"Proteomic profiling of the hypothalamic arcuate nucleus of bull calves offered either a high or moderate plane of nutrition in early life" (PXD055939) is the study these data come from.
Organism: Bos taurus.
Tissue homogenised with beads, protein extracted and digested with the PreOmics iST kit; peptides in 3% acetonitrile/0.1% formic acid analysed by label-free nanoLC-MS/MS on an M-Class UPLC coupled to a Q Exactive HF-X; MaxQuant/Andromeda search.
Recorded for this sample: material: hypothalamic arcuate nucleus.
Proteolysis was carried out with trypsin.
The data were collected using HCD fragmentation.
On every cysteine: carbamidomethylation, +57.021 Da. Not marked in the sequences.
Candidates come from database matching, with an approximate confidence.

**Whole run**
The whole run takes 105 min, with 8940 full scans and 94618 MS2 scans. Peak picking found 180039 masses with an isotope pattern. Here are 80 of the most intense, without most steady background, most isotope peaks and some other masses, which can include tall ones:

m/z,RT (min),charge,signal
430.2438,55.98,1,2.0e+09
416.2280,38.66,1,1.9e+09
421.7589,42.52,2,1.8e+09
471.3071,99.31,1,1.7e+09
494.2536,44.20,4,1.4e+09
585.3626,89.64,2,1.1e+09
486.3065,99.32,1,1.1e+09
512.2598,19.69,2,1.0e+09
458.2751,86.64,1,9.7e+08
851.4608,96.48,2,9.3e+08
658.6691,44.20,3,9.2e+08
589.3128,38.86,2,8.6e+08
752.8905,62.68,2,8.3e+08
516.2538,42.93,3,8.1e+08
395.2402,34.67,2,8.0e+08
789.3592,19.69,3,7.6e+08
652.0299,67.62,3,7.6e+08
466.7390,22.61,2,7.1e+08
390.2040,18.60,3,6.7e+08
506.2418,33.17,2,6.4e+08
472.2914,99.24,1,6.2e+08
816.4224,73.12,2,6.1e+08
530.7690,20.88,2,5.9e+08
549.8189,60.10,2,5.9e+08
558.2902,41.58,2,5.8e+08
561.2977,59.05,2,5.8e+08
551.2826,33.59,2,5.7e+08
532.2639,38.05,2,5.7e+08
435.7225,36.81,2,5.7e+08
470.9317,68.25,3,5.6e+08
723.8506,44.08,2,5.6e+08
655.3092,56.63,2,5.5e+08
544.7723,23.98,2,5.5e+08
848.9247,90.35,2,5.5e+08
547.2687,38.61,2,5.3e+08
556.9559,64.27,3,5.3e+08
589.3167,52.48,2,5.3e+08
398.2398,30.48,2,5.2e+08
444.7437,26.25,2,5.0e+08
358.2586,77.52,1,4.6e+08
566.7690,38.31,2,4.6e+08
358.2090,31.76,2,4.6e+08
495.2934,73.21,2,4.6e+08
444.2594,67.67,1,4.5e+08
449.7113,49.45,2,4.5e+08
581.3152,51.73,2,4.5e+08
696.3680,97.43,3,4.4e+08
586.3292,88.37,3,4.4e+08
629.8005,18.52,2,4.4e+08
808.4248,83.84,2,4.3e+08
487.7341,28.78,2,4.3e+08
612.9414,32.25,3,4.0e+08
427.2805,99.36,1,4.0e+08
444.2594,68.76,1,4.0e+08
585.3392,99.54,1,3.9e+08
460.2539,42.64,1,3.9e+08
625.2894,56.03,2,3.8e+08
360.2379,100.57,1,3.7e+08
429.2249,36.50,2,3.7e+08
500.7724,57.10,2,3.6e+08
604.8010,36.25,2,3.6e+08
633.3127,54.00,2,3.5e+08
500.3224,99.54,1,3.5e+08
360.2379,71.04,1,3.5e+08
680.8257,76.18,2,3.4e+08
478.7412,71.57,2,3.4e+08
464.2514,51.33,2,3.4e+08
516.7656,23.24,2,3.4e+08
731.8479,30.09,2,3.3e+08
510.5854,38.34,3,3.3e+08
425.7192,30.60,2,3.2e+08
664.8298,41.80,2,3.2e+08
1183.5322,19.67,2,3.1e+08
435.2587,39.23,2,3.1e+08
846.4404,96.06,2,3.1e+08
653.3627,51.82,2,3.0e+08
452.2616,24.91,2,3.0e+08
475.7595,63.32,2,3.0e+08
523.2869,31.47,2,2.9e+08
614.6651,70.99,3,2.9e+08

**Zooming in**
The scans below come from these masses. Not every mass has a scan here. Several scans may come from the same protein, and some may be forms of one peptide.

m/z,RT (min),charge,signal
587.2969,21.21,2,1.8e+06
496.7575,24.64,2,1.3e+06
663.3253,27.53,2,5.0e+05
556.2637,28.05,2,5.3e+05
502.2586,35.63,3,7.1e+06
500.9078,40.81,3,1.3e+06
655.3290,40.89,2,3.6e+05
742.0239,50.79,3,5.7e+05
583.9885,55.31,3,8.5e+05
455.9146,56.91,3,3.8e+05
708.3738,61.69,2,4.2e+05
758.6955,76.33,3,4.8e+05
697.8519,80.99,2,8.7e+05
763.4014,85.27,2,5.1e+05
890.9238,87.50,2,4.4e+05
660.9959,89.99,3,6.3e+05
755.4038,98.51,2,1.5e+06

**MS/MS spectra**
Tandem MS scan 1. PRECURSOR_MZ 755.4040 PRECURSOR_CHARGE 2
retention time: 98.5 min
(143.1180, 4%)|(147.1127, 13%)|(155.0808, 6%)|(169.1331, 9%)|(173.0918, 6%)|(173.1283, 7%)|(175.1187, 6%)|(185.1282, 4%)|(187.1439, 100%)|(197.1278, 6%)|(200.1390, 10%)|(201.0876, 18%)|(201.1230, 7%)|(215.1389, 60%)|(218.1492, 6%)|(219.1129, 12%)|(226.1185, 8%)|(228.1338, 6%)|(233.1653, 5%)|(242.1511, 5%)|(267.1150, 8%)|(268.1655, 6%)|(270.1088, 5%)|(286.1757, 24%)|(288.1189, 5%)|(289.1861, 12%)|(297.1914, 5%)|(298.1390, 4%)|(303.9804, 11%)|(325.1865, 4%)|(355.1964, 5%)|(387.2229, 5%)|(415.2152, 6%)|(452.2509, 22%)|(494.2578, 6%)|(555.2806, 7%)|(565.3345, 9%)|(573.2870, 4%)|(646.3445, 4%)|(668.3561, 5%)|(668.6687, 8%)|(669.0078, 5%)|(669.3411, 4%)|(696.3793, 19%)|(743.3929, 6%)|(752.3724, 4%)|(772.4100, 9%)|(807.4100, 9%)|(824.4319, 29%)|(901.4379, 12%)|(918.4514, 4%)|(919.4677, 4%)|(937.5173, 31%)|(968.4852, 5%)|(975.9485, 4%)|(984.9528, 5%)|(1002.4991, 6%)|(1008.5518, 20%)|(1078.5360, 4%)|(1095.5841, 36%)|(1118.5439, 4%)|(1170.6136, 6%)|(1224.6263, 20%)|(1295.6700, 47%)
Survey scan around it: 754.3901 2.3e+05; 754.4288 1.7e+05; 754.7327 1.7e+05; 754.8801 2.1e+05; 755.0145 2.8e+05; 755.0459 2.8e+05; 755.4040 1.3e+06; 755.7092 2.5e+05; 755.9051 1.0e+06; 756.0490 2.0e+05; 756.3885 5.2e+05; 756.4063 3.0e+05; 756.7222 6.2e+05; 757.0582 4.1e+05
What each peak is: 147.1127 y1 | 218.1492 y2 | 289.1861 y3 | 452.2509 y4 | 565.3345 y5 | 696.3793 y6 | 824.4319 y7 | 937.5173 y8 | 1008.5518 y9 | 1095.5841 y10 | 1224.6263 y11 | 1295.6700 y12 | 215.1389 b2 | 286.1757 b3 | 415.2152 b4 | 573.2870 b6 | 200.1390 y2-H2O | 201.1230 y2-NH3 | 807.4100 y7-NH3 | 197.1278 b2-H2O | 268.1655 b3-H2O | 555.2806 b6-H2O | 668.3561 b7-H2O | 187.1439 a2 | 387.2229 a4 | 173.0918 internal-AE-CO | 185.1282 internal-LA | 201.0876 internal-AE | 242.1511 internal-LQ | 270.1088 internal-AES-H2O | 288.1189 internal-AES
Proposed sequence: TLAESALQMLYAAK
Reliability: near certain, 99%
From: Talin 2 (TLN2, F1MQI1)

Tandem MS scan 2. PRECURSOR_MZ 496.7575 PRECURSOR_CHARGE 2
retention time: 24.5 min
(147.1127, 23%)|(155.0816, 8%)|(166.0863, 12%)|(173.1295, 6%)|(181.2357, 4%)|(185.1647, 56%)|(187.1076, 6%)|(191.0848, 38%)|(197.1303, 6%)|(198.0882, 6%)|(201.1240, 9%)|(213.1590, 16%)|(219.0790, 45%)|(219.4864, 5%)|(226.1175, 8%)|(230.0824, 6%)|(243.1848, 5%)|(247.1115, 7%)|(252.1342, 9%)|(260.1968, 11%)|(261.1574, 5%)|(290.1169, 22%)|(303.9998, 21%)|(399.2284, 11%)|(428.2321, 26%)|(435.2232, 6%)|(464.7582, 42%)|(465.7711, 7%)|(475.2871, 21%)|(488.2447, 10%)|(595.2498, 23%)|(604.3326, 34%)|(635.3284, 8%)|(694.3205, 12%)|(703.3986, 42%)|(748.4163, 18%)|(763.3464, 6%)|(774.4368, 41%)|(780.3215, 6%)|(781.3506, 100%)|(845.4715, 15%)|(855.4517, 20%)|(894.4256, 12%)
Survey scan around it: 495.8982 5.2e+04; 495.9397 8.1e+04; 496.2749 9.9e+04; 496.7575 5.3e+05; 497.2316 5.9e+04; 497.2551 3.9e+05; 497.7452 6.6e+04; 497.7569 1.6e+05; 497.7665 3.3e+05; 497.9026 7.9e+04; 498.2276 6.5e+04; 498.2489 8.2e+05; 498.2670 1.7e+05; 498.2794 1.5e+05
What each peak is: 147.1127 y1 | 260.1968 y2 | 475.2871 y4 | 604.3326 y5 | 703.3986 y6 | 774.4368 y7 | 845.4715 y8 | 219.0790 b2 | 290.1169 b3 | 155.0816 b2-CH4SO | 226.1175 b3-CH4SO | 191.0848 a2 | 464.7582 p-CH4SO(2+) | 488.2447 p-NH3(2+)
Proposed sequence: M[Oxidation]AAVESQLK
Reliability: near certain, 99%
From: Talin 2 (TLN2, F1MQI1)

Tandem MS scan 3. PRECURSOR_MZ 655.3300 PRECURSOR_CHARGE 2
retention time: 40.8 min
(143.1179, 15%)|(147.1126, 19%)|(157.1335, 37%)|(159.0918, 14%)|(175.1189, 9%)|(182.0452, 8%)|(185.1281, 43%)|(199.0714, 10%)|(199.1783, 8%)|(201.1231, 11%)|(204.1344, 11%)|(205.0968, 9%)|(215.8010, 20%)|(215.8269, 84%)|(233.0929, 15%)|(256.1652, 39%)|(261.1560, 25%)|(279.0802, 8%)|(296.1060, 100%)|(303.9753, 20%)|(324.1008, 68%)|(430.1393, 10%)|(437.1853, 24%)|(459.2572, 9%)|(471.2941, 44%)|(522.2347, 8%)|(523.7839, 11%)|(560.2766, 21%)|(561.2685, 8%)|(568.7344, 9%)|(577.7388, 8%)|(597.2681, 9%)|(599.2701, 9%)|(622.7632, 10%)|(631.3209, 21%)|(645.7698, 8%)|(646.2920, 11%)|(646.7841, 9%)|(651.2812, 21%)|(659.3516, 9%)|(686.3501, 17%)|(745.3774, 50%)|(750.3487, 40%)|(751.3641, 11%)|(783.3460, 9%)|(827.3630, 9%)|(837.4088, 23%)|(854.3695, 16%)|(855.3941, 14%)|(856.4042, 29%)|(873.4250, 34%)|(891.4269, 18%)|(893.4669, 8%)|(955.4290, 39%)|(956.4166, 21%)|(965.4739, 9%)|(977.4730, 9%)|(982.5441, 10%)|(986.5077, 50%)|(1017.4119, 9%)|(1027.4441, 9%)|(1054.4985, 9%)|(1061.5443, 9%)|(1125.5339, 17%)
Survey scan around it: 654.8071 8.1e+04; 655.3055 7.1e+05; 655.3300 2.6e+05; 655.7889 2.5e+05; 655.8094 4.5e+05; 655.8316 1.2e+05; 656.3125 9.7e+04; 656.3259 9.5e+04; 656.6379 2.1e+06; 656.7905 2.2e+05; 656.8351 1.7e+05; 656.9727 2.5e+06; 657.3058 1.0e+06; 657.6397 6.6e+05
What each peak is: 147.1126 y1 | 783.3460 y6 | 854.3695 y7 | 955.4290 y8 | 1054.4985 y9 | 1125.5339 y10 | 185.1281 b2 | 256.1652 b3 | 891.4269 y8-CH4SO | 157.1335 a2
Proposed sequence: AIAVTAQEM[Oxidation]MTK
Reliability: toss-up, 50%
Next best: AIAVTAQEMM[Oxidation]TK - toss-up, 45%
The doubt is over which residue is modified.
From: Talin 2 (TLN2, F1MQI1)

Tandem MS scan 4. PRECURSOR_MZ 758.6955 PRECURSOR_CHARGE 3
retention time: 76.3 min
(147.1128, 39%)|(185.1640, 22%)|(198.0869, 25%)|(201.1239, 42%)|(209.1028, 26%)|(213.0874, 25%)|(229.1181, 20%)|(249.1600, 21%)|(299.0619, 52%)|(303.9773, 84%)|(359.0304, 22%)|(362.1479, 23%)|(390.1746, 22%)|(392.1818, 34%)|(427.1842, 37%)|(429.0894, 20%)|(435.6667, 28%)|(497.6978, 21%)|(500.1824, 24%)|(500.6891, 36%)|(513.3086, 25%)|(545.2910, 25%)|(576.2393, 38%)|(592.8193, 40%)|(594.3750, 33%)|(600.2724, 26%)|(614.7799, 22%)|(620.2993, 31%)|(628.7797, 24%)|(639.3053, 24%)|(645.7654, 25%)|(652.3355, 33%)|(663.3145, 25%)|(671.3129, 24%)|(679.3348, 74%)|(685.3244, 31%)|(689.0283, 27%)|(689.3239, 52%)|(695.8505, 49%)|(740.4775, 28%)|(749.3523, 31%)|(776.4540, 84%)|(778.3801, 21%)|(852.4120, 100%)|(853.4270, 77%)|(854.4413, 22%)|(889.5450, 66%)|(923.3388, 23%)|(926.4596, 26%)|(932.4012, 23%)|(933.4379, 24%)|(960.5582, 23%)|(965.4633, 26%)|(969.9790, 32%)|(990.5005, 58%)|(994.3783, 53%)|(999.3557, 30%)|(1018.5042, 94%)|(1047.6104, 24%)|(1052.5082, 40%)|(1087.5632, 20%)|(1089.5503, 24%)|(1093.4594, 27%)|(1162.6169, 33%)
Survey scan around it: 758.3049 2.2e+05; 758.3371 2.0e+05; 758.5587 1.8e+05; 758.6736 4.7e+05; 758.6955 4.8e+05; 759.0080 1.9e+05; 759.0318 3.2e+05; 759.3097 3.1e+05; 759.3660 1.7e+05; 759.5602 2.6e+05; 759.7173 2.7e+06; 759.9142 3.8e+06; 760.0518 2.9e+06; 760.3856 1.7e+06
What each peak is: 147.1128 y1 | 776.4540 y7 | 889.5450 y8 | 960.5582 y9 | 1047.6104 y10 | 1162.6169 y11 | 853.4270 y16(2+) | 933.4379 y17(2+) | 209.1028 b2 | 362.1479 b7(2+) | 435.6667 b8(2+) | 999.3557 b9 | 500.1824 b9(2+)
Proposed sequence: AHEACGPM[Oxidation]EIDSALSTVQTLK
Reliability: near certain, 99%
From: Talin 2 (TLN2, F1MQI1)

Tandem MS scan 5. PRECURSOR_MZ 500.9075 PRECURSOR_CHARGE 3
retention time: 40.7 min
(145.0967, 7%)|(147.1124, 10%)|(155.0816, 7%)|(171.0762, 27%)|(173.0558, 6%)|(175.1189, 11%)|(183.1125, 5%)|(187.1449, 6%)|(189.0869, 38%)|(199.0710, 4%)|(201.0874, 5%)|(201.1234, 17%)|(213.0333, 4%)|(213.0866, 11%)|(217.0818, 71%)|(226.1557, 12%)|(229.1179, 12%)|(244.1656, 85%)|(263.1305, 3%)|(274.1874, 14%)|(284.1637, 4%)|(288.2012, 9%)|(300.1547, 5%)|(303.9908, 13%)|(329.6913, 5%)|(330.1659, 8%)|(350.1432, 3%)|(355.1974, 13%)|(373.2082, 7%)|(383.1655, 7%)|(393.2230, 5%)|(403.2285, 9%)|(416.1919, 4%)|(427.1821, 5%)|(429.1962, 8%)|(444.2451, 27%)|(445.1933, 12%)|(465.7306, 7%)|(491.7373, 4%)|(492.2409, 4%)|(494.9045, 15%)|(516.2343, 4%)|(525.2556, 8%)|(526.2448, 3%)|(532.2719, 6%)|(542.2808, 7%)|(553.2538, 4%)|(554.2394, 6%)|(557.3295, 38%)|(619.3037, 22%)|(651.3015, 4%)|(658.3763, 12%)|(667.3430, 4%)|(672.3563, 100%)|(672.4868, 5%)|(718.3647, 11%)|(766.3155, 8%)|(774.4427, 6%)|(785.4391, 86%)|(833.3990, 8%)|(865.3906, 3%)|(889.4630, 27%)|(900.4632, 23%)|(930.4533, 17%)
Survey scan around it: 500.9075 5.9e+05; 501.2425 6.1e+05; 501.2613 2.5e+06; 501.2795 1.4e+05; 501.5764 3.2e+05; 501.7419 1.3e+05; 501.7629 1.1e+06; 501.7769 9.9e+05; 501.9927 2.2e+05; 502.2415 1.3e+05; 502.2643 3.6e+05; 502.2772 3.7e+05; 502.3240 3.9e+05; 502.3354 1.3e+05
What each peak is: 175.1189 y1 | 274.1874 y2 | 403.2285 y3 | 532.2719 y4 | 619.3037 y5 | 718.3647 y6 | 833.3990 y7 | 930.4533 y8 | 465.7306 y8(2+) | 651.3015 y11(2+) | 525.2556 y9-H2O(2+) | 416.1919 b4-H2O | 553.2538 b5-H2O | 554.2394 b5-NH3 | 766.3155 b7-NH3 | 383.1655 b7-H2O(2+) | 865.3906 b8-NH3 | 494.9045 p-H2O(3+)
Proposed sequence: QASFHPDVSEEVR
Reliability: near certain, 99%
From: Talin 2 (TLN2, F1MQI1)

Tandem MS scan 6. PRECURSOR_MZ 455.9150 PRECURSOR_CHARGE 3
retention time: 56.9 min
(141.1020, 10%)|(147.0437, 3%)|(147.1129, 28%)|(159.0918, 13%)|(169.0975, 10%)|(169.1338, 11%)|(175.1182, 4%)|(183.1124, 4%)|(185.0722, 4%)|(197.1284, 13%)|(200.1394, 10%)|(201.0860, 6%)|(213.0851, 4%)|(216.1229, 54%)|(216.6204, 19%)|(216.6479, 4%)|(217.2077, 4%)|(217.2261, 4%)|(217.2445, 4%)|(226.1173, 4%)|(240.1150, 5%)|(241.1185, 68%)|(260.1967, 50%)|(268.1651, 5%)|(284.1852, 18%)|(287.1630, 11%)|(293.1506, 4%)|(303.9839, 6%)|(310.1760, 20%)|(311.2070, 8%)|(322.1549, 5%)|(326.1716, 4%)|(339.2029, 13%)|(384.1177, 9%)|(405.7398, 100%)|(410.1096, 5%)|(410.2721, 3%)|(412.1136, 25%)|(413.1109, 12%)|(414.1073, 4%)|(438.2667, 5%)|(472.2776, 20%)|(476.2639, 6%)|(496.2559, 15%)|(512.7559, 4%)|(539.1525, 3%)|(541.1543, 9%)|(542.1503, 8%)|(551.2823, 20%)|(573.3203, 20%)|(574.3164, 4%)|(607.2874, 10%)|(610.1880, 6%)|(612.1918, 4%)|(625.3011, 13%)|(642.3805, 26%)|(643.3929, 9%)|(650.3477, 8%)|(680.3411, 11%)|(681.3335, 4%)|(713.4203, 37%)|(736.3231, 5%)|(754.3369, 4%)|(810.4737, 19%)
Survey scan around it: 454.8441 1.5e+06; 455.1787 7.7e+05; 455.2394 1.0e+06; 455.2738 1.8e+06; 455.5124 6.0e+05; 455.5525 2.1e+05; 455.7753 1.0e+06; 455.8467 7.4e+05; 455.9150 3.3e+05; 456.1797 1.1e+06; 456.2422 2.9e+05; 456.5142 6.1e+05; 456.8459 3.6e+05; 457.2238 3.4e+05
What each peak is: 175.1182 y1 | 476.2639 y4 | 573.3203 y5 | 287.1630 y5(2+) | 472.2776 y9(2+) | 680.3411 b7
Proposed sequence: VEHGSVALPAVMR
Reliability: very likely, 90%
From: Talin 2 (TLN2, F1MQI1)
Probable second peptide in the scan: VPAGLPDLK/2 at m/z 455.27, with 147.1129 y1 | 197.1284 b2 | 260.1967 y2 | 268.1651 b3 | 642.3805 y6 | 713.4203 y7 | 810.4737 y8

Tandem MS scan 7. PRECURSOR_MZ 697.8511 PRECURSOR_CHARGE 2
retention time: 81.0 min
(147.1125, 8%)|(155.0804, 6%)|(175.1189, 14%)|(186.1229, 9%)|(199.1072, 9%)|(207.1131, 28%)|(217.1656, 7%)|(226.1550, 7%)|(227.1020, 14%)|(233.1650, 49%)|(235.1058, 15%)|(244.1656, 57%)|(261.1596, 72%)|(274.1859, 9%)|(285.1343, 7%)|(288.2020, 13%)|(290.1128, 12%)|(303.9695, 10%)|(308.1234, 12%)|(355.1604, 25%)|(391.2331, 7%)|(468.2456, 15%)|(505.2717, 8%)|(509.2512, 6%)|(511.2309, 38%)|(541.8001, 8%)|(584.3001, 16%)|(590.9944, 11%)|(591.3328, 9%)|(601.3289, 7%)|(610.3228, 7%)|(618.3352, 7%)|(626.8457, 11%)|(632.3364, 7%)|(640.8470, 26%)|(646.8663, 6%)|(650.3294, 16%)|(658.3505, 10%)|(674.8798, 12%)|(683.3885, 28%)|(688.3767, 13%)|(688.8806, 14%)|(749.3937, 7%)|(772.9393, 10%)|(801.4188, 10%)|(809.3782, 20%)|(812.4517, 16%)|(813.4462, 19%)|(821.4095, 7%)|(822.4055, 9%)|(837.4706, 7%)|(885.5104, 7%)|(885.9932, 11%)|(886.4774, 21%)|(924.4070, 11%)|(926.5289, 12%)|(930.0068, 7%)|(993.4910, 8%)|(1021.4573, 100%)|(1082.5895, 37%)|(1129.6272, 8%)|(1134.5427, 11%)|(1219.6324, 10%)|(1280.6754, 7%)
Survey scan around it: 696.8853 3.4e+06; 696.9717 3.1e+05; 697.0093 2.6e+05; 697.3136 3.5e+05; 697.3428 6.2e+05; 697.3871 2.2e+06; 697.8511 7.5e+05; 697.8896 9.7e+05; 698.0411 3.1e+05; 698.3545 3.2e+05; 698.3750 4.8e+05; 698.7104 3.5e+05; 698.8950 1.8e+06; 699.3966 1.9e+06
What each peak is: 175.1189 y1 | 288.2020 y2 | 809.3782 y6 | 924.4070 y7 | 1021.4573 y8 | 511.2309 y8(2+) | 1134.5427 y9 | 261.1596 b2 | 749.3937 b6 | 233.1650 a2
Proposed sequence: FLIPDYNDEIR
Reliability: near certain, 99%
From: KH RNA binding domain containing, signal transduction associated 3 (KHDRBS3, F6QDA3)

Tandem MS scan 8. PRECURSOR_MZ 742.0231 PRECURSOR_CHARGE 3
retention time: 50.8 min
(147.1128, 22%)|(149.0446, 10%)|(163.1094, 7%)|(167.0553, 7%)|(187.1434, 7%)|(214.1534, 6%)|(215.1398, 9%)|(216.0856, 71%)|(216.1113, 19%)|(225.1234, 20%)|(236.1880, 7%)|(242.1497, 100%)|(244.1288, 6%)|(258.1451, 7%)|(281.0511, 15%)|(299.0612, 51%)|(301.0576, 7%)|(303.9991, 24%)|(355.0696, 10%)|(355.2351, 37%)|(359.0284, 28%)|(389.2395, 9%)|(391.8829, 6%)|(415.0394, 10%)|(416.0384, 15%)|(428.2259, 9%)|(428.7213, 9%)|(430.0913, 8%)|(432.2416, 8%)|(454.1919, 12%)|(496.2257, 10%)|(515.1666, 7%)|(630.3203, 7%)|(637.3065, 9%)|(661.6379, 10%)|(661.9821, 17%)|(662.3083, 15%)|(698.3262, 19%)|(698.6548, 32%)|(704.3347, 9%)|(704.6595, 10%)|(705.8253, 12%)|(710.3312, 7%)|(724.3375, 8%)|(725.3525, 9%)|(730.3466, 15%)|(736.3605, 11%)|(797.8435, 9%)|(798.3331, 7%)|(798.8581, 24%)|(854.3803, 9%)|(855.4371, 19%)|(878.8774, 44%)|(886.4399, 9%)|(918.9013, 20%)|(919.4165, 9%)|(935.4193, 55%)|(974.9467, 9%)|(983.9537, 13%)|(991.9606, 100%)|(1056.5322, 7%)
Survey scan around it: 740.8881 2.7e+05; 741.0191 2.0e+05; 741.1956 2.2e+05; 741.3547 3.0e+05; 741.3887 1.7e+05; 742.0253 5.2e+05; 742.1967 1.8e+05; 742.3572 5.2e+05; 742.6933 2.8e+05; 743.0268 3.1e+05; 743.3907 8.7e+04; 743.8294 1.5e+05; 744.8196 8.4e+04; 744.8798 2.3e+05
What each peak is: 147.1128 y1 | 389.2395 y3 | 637.3065 y10(2+) | 705.8253 y11(2+) | 798.8581 y13(2+) | 878.8774 y14(2+) | 935.4193 y15(2+) | 991.9606 y16(2+) | 661.6379 y16(3+) | 242.1497 b2 | 355.2351 b3 | 974.9467 b16(2+) | 258.1451 y2-H2O | 225.1234 b2-NH3 | 214.1534 a2
Proposed sequence: LQLLCGEHRPEDEEELEK
Reliability: near certain, 99%
From: Metaxin-1 (MTX1, Q2TBS1)

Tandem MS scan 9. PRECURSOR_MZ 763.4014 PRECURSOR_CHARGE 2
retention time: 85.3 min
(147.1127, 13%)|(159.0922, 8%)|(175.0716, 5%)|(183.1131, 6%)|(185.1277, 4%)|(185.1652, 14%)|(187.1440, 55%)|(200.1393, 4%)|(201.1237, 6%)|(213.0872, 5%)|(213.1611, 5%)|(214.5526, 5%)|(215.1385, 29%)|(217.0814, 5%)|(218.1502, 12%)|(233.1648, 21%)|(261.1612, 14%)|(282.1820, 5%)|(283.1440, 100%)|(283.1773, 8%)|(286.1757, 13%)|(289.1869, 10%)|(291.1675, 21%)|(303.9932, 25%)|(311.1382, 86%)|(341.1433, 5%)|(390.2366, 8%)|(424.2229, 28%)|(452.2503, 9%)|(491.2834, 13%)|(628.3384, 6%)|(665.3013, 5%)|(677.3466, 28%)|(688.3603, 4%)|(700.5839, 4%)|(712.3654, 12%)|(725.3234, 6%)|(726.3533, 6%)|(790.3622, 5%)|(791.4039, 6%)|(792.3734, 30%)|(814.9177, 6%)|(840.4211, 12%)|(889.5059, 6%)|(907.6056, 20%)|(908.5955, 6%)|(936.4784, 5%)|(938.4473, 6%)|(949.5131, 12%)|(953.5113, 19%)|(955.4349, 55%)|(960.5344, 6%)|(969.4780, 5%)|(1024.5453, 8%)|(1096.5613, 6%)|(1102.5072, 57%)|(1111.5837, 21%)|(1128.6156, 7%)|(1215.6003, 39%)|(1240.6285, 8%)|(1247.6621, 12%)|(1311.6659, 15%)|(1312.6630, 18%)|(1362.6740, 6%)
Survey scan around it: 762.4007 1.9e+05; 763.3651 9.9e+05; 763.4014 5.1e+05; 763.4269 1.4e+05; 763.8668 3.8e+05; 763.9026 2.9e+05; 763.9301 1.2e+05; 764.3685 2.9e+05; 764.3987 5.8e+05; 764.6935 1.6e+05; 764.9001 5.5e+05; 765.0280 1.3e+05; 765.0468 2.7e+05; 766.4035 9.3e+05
Relative to scan 1, the neutral mass is about 15.99 Da heavier. Recurring here: that scan's b2, b3, y1, y2, y3 and y4. Shifted by that mass: scan 1's y6 to 712.3654, y7 to 840.4211, y8 to 953.5113, y9 to 1024.5453, y10 to 1111.5837.
What each peak is: 147.1127 y1 | 218.1502 y2 | 289.1869 y3 | 452.2503 y4 | 712.3654 y6 | 840.4211 y7 | 953.5113 y8 | 1024.5453 y9 | 1111.5837 y10 | 1240.6285 y11 | 1311.6659 y12 | 215.1385 b2 | 286.1757 b3 | 200.1393 y2-H2O | 201.1237 y2-NH3 | 936.4784 y8-NH3 | 1247.6621 y12-CH4SO | 1362.6740 b13-NH3 | 187.1440 a2 | 1312.6630 y12 M+1
Proposed sequence: TLAESALQM[Oxidation]LYAAK
Reliability: near certain, 99%
From: Talin 2 (TLN2, F1MQI1)

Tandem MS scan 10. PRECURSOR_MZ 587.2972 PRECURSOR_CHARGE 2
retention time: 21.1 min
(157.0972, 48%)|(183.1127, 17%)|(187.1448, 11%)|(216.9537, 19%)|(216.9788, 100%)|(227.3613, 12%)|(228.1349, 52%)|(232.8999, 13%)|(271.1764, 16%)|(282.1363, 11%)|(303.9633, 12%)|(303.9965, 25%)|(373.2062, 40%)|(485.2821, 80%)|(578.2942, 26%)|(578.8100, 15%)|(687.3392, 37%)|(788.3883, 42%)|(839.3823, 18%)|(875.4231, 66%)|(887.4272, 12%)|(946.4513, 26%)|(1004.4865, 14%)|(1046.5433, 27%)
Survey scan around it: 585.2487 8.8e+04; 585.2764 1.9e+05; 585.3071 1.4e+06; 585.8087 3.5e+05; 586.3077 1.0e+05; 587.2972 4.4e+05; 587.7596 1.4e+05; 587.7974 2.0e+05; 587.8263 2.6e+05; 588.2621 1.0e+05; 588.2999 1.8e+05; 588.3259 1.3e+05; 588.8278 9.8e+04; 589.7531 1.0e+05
What each peak is: 485.2821 y5 | 687.3392 y7 | 788.3883 y8 | 875.4231 y9 | 946.4513 y10 | 157.0972 b2 | 228.1349 b3 | 839.3823 b10-H2O | 578.2942 p-H2O(2+)
Proposed sequence: GVAASTSDPAAAR
Reliability: near certain, 99%
From: Talin 2 (TLN2, F1MQI1)

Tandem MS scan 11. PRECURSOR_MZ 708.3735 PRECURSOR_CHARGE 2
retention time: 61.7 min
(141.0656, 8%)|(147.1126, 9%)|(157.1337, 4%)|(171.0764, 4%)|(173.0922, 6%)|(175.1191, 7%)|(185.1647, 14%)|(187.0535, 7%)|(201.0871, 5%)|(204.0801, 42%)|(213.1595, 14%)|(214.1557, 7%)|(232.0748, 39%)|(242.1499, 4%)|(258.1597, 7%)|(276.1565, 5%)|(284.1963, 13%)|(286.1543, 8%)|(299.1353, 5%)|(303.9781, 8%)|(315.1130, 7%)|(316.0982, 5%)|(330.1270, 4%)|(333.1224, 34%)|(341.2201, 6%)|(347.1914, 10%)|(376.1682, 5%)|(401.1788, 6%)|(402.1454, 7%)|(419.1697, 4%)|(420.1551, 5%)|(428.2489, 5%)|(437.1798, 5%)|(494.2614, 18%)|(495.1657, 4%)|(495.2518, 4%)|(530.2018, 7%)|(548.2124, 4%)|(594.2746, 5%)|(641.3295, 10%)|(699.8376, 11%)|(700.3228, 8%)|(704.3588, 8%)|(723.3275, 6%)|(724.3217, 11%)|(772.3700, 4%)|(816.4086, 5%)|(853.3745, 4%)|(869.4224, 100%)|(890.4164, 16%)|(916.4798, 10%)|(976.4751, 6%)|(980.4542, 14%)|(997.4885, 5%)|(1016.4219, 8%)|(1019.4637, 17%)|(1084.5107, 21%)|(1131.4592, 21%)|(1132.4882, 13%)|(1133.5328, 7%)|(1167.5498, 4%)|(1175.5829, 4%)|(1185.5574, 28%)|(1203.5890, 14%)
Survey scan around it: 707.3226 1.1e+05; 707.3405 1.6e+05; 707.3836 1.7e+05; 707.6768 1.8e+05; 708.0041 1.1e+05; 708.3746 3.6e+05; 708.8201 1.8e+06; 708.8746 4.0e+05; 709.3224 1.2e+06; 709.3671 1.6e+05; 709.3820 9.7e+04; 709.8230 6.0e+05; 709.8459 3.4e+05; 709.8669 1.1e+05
What each peak is: 175.1191 y1 | 704.3588 y6 | 890.4164 y8 | 1019.4637 y9 | 1203.5890 y11 | 213.1595 b2 | 284.1963 b3 | 286.1543 y2-H2O | 185.1647 a2
Proposed sequence: IVALEGEASELER
Reliability: near certain, 99%
From: Synaptic nuclear envelope protein (Syne-1, Q7YS00)
Probable second peptide in the scan: CATSQPMFFAEK/2 at m/z 708.82, with 147.1126 y1 | 232.0748 b2 | 276.1565 y2 | 333.1224 b3 | 347.1914 y3 | 420.1551 b4 | 494.2614 y4 | 548.2124 b5 | 641.3295 y5 | 772.3700 y6 | 869.4224 y7 | 1084.5107 y9 | 1185.5574 y10

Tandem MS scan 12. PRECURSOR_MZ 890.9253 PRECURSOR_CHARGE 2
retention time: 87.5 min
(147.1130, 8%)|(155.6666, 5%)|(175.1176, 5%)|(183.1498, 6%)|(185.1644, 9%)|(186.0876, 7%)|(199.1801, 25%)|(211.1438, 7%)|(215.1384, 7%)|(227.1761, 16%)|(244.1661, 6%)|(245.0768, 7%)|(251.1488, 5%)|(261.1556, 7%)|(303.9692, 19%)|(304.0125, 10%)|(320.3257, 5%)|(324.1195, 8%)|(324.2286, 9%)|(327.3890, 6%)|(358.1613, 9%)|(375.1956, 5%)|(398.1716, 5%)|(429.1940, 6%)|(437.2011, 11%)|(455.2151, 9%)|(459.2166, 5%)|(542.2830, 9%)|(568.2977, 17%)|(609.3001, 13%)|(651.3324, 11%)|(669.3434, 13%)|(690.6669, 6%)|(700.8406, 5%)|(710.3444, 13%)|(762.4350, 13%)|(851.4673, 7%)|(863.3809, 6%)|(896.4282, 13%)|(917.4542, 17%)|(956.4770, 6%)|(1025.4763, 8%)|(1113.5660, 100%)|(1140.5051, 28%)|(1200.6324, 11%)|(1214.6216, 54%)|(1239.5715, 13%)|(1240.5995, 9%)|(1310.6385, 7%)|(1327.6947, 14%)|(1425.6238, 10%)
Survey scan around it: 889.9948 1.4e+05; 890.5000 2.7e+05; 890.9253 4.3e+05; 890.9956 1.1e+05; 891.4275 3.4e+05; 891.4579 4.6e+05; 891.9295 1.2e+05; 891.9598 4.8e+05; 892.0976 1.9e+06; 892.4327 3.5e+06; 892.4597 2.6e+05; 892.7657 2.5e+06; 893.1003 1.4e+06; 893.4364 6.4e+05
What each peak is: 147.1130 y1 | 261.1556 y2 | 375.1956 y3 | 609.3001 y5 | 710.3444 y6 | 896.4282 y7 | 1025.4763 y8 | 1140.5051 y9 | 1239.5715 y10 | 1425.6238 y12 | 227.1761 b2 | 542.2830 b5 | 199.1801 a2 | 358.1613 internal-LED
Proposed sequence: LLEDAVDEWTSFNNK
Reliability: near certain, 99%
From: Synaptic nuclear envelope protein (Syne-1, Q7YS00)
Probable second peptide in the scan: EDPLLTPVPASENPFR/2 at m/z 891.46, with 175.1176 y1 | 245.0768 b2 | 455.2151 b4 | 568.2977 b5 | 669.3434 b6 | 917.4542 y8 | 1113.5660 y10 | 1214.6216 y11 | 1327.6947 y12

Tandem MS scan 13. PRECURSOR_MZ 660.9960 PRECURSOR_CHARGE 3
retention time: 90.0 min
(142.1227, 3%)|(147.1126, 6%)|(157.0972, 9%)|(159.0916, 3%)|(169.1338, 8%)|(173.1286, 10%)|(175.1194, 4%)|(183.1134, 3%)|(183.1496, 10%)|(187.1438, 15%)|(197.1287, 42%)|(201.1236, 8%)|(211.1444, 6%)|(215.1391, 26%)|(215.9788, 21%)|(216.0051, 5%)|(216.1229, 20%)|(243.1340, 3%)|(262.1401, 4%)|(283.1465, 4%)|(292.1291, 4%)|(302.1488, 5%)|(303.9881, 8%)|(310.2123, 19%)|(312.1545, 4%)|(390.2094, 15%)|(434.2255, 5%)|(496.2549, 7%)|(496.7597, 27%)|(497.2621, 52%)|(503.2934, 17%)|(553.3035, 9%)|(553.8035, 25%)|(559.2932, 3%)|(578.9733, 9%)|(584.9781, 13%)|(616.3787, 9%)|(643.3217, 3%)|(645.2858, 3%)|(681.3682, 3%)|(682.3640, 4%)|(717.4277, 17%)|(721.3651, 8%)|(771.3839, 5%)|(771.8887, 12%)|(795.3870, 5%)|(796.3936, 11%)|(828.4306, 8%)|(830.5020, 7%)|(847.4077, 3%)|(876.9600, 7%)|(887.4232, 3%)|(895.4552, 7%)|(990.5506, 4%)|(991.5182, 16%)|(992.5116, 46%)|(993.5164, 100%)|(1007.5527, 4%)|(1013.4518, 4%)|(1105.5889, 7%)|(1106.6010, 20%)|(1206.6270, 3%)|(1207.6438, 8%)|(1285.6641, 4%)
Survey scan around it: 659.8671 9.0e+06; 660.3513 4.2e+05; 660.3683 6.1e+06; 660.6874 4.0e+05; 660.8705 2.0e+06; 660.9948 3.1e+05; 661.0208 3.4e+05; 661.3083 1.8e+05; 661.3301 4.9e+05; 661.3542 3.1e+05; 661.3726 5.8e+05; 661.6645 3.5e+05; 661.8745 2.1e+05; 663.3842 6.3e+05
What each peak is: 175.1194 y1 | 390.2094 y3 | 503.2934 y4 | 616.3787 y5 | 717.4277 y6 | 830.5020 y7 | 990.5506 y8 | 243.1340 b2 | 645.2858 b5-H2O | 215.1391 a2
Proposed sequence: ELYQEAQECLTLLSQR
Reliability: very likely, 90%
From: Metaxin-1 (MTX1, Q2TBS1)

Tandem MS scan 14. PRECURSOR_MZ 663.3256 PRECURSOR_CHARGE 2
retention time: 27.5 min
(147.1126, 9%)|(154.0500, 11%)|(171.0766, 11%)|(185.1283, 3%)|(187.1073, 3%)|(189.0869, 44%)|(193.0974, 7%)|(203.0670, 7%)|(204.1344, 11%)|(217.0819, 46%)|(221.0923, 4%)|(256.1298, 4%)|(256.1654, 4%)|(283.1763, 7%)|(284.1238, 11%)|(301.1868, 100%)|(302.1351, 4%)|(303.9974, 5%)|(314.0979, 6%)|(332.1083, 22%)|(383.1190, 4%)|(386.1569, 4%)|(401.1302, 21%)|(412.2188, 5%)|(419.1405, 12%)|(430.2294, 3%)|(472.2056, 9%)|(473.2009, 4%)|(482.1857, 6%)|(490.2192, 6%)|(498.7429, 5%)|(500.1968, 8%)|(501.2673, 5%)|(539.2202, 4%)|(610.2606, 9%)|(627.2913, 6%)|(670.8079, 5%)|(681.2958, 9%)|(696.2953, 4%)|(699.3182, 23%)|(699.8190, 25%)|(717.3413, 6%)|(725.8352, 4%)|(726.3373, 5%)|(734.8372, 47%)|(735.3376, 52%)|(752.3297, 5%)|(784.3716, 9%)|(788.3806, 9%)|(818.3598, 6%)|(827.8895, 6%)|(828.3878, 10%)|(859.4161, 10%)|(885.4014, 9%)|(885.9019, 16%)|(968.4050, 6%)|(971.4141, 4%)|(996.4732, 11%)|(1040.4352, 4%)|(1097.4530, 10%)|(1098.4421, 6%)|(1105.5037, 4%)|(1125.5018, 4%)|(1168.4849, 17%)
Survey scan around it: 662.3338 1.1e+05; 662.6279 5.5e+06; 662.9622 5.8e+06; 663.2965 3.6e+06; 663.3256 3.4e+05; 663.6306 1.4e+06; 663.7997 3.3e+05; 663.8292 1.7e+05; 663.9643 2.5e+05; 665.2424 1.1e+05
What each peak is: 147.1126 y1 | 971.4141 y8 | 185.1283 b2 | 256.1654 b3 | 735.3376 y6-CH4SO
Proposed sequence: AIAVTAQEM[Oxidation]M[Oxidation]TK
Reliability: very likely, 90%
From: Talin 2 (TLN2, F1MQI1)
Probable second peptide in the scan: SEDSVAGSGAEHAASEAEPGK/3 at m/z 662.63, with 204.1344 y2 | 217.0819 b2 | 301.1868 y3 | 332.1083 b3 | 419.1405 b4 | 430.2294 y4 | 501.2673 y5 | 717.3413 y7 | 788.3806 y8 | 859.4161 y9 | 996.4732 y10

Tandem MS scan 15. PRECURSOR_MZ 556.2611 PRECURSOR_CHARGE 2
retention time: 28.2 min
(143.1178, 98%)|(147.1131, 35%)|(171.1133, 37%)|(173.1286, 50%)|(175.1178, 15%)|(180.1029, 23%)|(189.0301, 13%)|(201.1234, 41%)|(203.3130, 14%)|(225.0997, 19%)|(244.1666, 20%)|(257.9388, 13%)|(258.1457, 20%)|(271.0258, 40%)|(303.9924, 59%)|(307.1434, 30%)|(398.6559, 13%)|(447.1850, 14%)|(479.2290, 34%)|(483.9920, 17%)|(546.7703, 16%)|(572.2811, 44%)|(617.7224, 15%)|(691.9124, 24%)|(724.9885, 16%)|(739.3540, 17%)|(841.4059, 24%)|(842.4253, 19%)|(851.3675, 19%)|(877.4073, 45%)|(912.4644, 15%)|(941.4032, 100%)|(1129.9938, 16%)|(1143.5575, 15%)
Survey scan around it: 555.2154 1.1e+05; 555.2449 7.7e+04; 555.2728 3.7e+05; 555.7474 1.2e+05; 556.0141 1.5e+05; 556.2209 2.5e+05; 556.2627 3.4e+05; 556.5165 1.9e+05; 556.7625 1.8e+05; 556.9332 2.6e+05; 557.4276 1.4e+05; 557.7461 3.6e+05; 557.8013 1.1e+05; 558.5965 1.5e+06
What each peak is: 147.1131 y1 | 307.1434 y2 | 479.2290 y4 | 739.3540 y6 | 941.4032 y8 | 171.1133 b2 | 258.1457 b3 | 877.4073 y8-CH4SO | 143.1178 a2
Proposed sequence: AVSDM[Oxidation]LTACK
Reliability: near certain, 99%
From: Talin 2 (TLN2, F1MQI1)

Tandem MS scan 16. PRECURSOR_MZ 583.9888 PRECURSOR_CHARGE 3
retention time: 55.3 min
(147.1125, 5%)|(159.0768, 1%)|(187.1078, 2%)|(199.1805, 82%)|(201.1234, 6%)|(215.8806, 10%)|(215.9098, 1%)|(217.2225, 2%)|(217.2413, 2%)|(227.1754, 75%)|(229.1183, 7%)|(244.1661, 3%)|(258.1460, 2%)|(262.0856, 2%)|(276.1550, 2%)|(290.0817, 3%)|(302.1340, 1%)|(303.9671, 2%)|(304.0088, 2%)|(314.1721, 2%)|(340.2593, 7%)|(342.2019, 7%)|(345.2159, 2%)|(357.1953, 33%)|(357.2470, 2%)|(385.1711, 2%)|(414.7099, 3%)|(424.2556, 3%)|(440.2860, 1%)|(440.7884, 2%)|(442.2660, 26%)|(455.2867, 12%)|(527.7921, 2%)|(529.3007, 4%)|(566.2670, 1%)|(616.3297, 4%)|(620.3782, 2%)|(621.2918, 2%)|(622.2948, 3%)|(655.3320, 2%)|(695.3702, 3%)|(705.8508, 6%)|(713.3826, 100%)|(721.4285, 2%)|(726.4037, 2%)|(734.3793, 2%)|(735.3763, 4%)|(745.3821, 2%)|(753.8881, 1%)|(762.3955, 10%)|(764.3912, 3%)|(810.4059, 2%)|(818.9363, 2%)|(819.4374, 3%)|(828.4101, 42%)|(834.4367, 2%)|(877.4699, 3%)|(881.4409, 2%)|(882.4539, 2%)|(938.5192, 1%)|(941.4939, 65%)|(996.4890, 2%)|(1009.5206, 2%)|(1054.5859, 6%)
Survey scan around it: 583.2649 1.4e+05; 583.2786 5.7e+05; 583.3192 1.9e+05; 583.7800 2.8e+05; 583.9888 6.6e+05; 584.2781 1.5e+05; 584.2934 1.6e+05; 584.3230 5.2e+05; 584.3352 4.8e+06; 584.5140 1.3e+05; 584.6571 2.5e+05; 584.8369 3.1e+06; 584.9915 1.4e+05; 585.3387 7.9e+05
What each peak is: 147.1125 y1 | 276.1550 y2 | 745.3821 y6 | 882.4539 y7 | 996.4890 y8 | 655.3320 y11(2+) | 705.8508 y12(2+) | 762.3955 y13(2+) | 818.9363 y14(2+) | 227.1754 b2 | 340.2593 b3 | 258.1460 y2-H2O | 753.8881 y13-NH3(2+) | 199.1805 a2 | 302.1340 internal-TEA | 314.1721 internal-EAI | 819.4374 y14(2+) M+1
Proposed sequence: ILLTEAINHQQNVEK
Reliability: near certain, 99%
From: Synaptic nuclear envelope protein (Syne-1, Q7YS00)
Probable second peptide in the scan: LLLDPSSPPTK/2 at m/z 584.34, with 345.2159 y3 | 442.2660 y4 | 455.2867 b4 | 529.3007 y5 | 616.3297 y6 | 713.3826 y7 | 726.4037 b7 | 828.4101 y8 | 941.4939 y9

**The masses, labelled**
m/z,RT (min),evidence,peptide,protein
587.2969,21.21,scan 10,GVAASTSDPAAAR,TLN2
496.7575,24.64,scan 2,M[Oxidation]AAVESQLK,TLN2
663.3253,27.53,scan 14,AIAVTAQEM[Oxidation]M[Oxidation]TK,TLN2
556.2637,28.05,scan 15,AVSDM[Oxidation]LTACK,TLN2
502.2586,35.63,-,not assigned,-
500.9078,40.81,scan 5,QASFHPDVSEEVR,TLN2
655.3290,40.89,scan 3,AIAVTAQEM[Oxidation]MTK (site uncertain),TLN2
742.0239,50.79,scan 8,LQLLCGEHRPEDEEELEK,MTX1
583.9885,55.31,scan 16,ILLTEAINHQQNVEK,Syne-1
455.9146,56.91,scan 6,VEHGSVALPAVMR,TLN2
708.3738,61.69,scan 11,IVALEGEASELER,Syne-1
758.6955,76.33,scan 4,AHEACGPM[Oxidation]EIDSALSTVQTLK,TLN2
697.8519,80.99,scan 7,FLIPDYNDEIR,KHDRBS3
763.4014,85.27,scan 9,TLAESALQM[Oxidation]LYAAK,TLN2
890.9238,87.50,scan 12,LLEDAVDEWTSFNNK,Syne-1
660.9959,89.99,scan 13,ELYQEAQECLTLLSQR,MTX1
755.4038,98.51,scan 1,TLAESALQMLYAAK,TLN2

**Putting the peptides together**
- Scans 1, 2, 3, 4, 5, 6, 9, 10, 14 and 15: 8 peptides of Talin 2 (TLN2, F1MQI1). These scans cover residues 445-457, 1043-1063, 1071-1079, 1150-1162, 1780-1793, 1875-1886 and 2223-2245 of its 2553 residues.
- Scans 8 and 13: 2 peptides of Metaxin-1 (MTX1, Q2TBS1). These scans cover residues 151-184 of its 317 residues.
- Scans 11, 12 and 16: 3 peptides of Synaptic nuclear envelope protein (Syne-1, Q7YS00). These scans cover residues 200-212, 246-260 and 403-417 of its 1594 residues.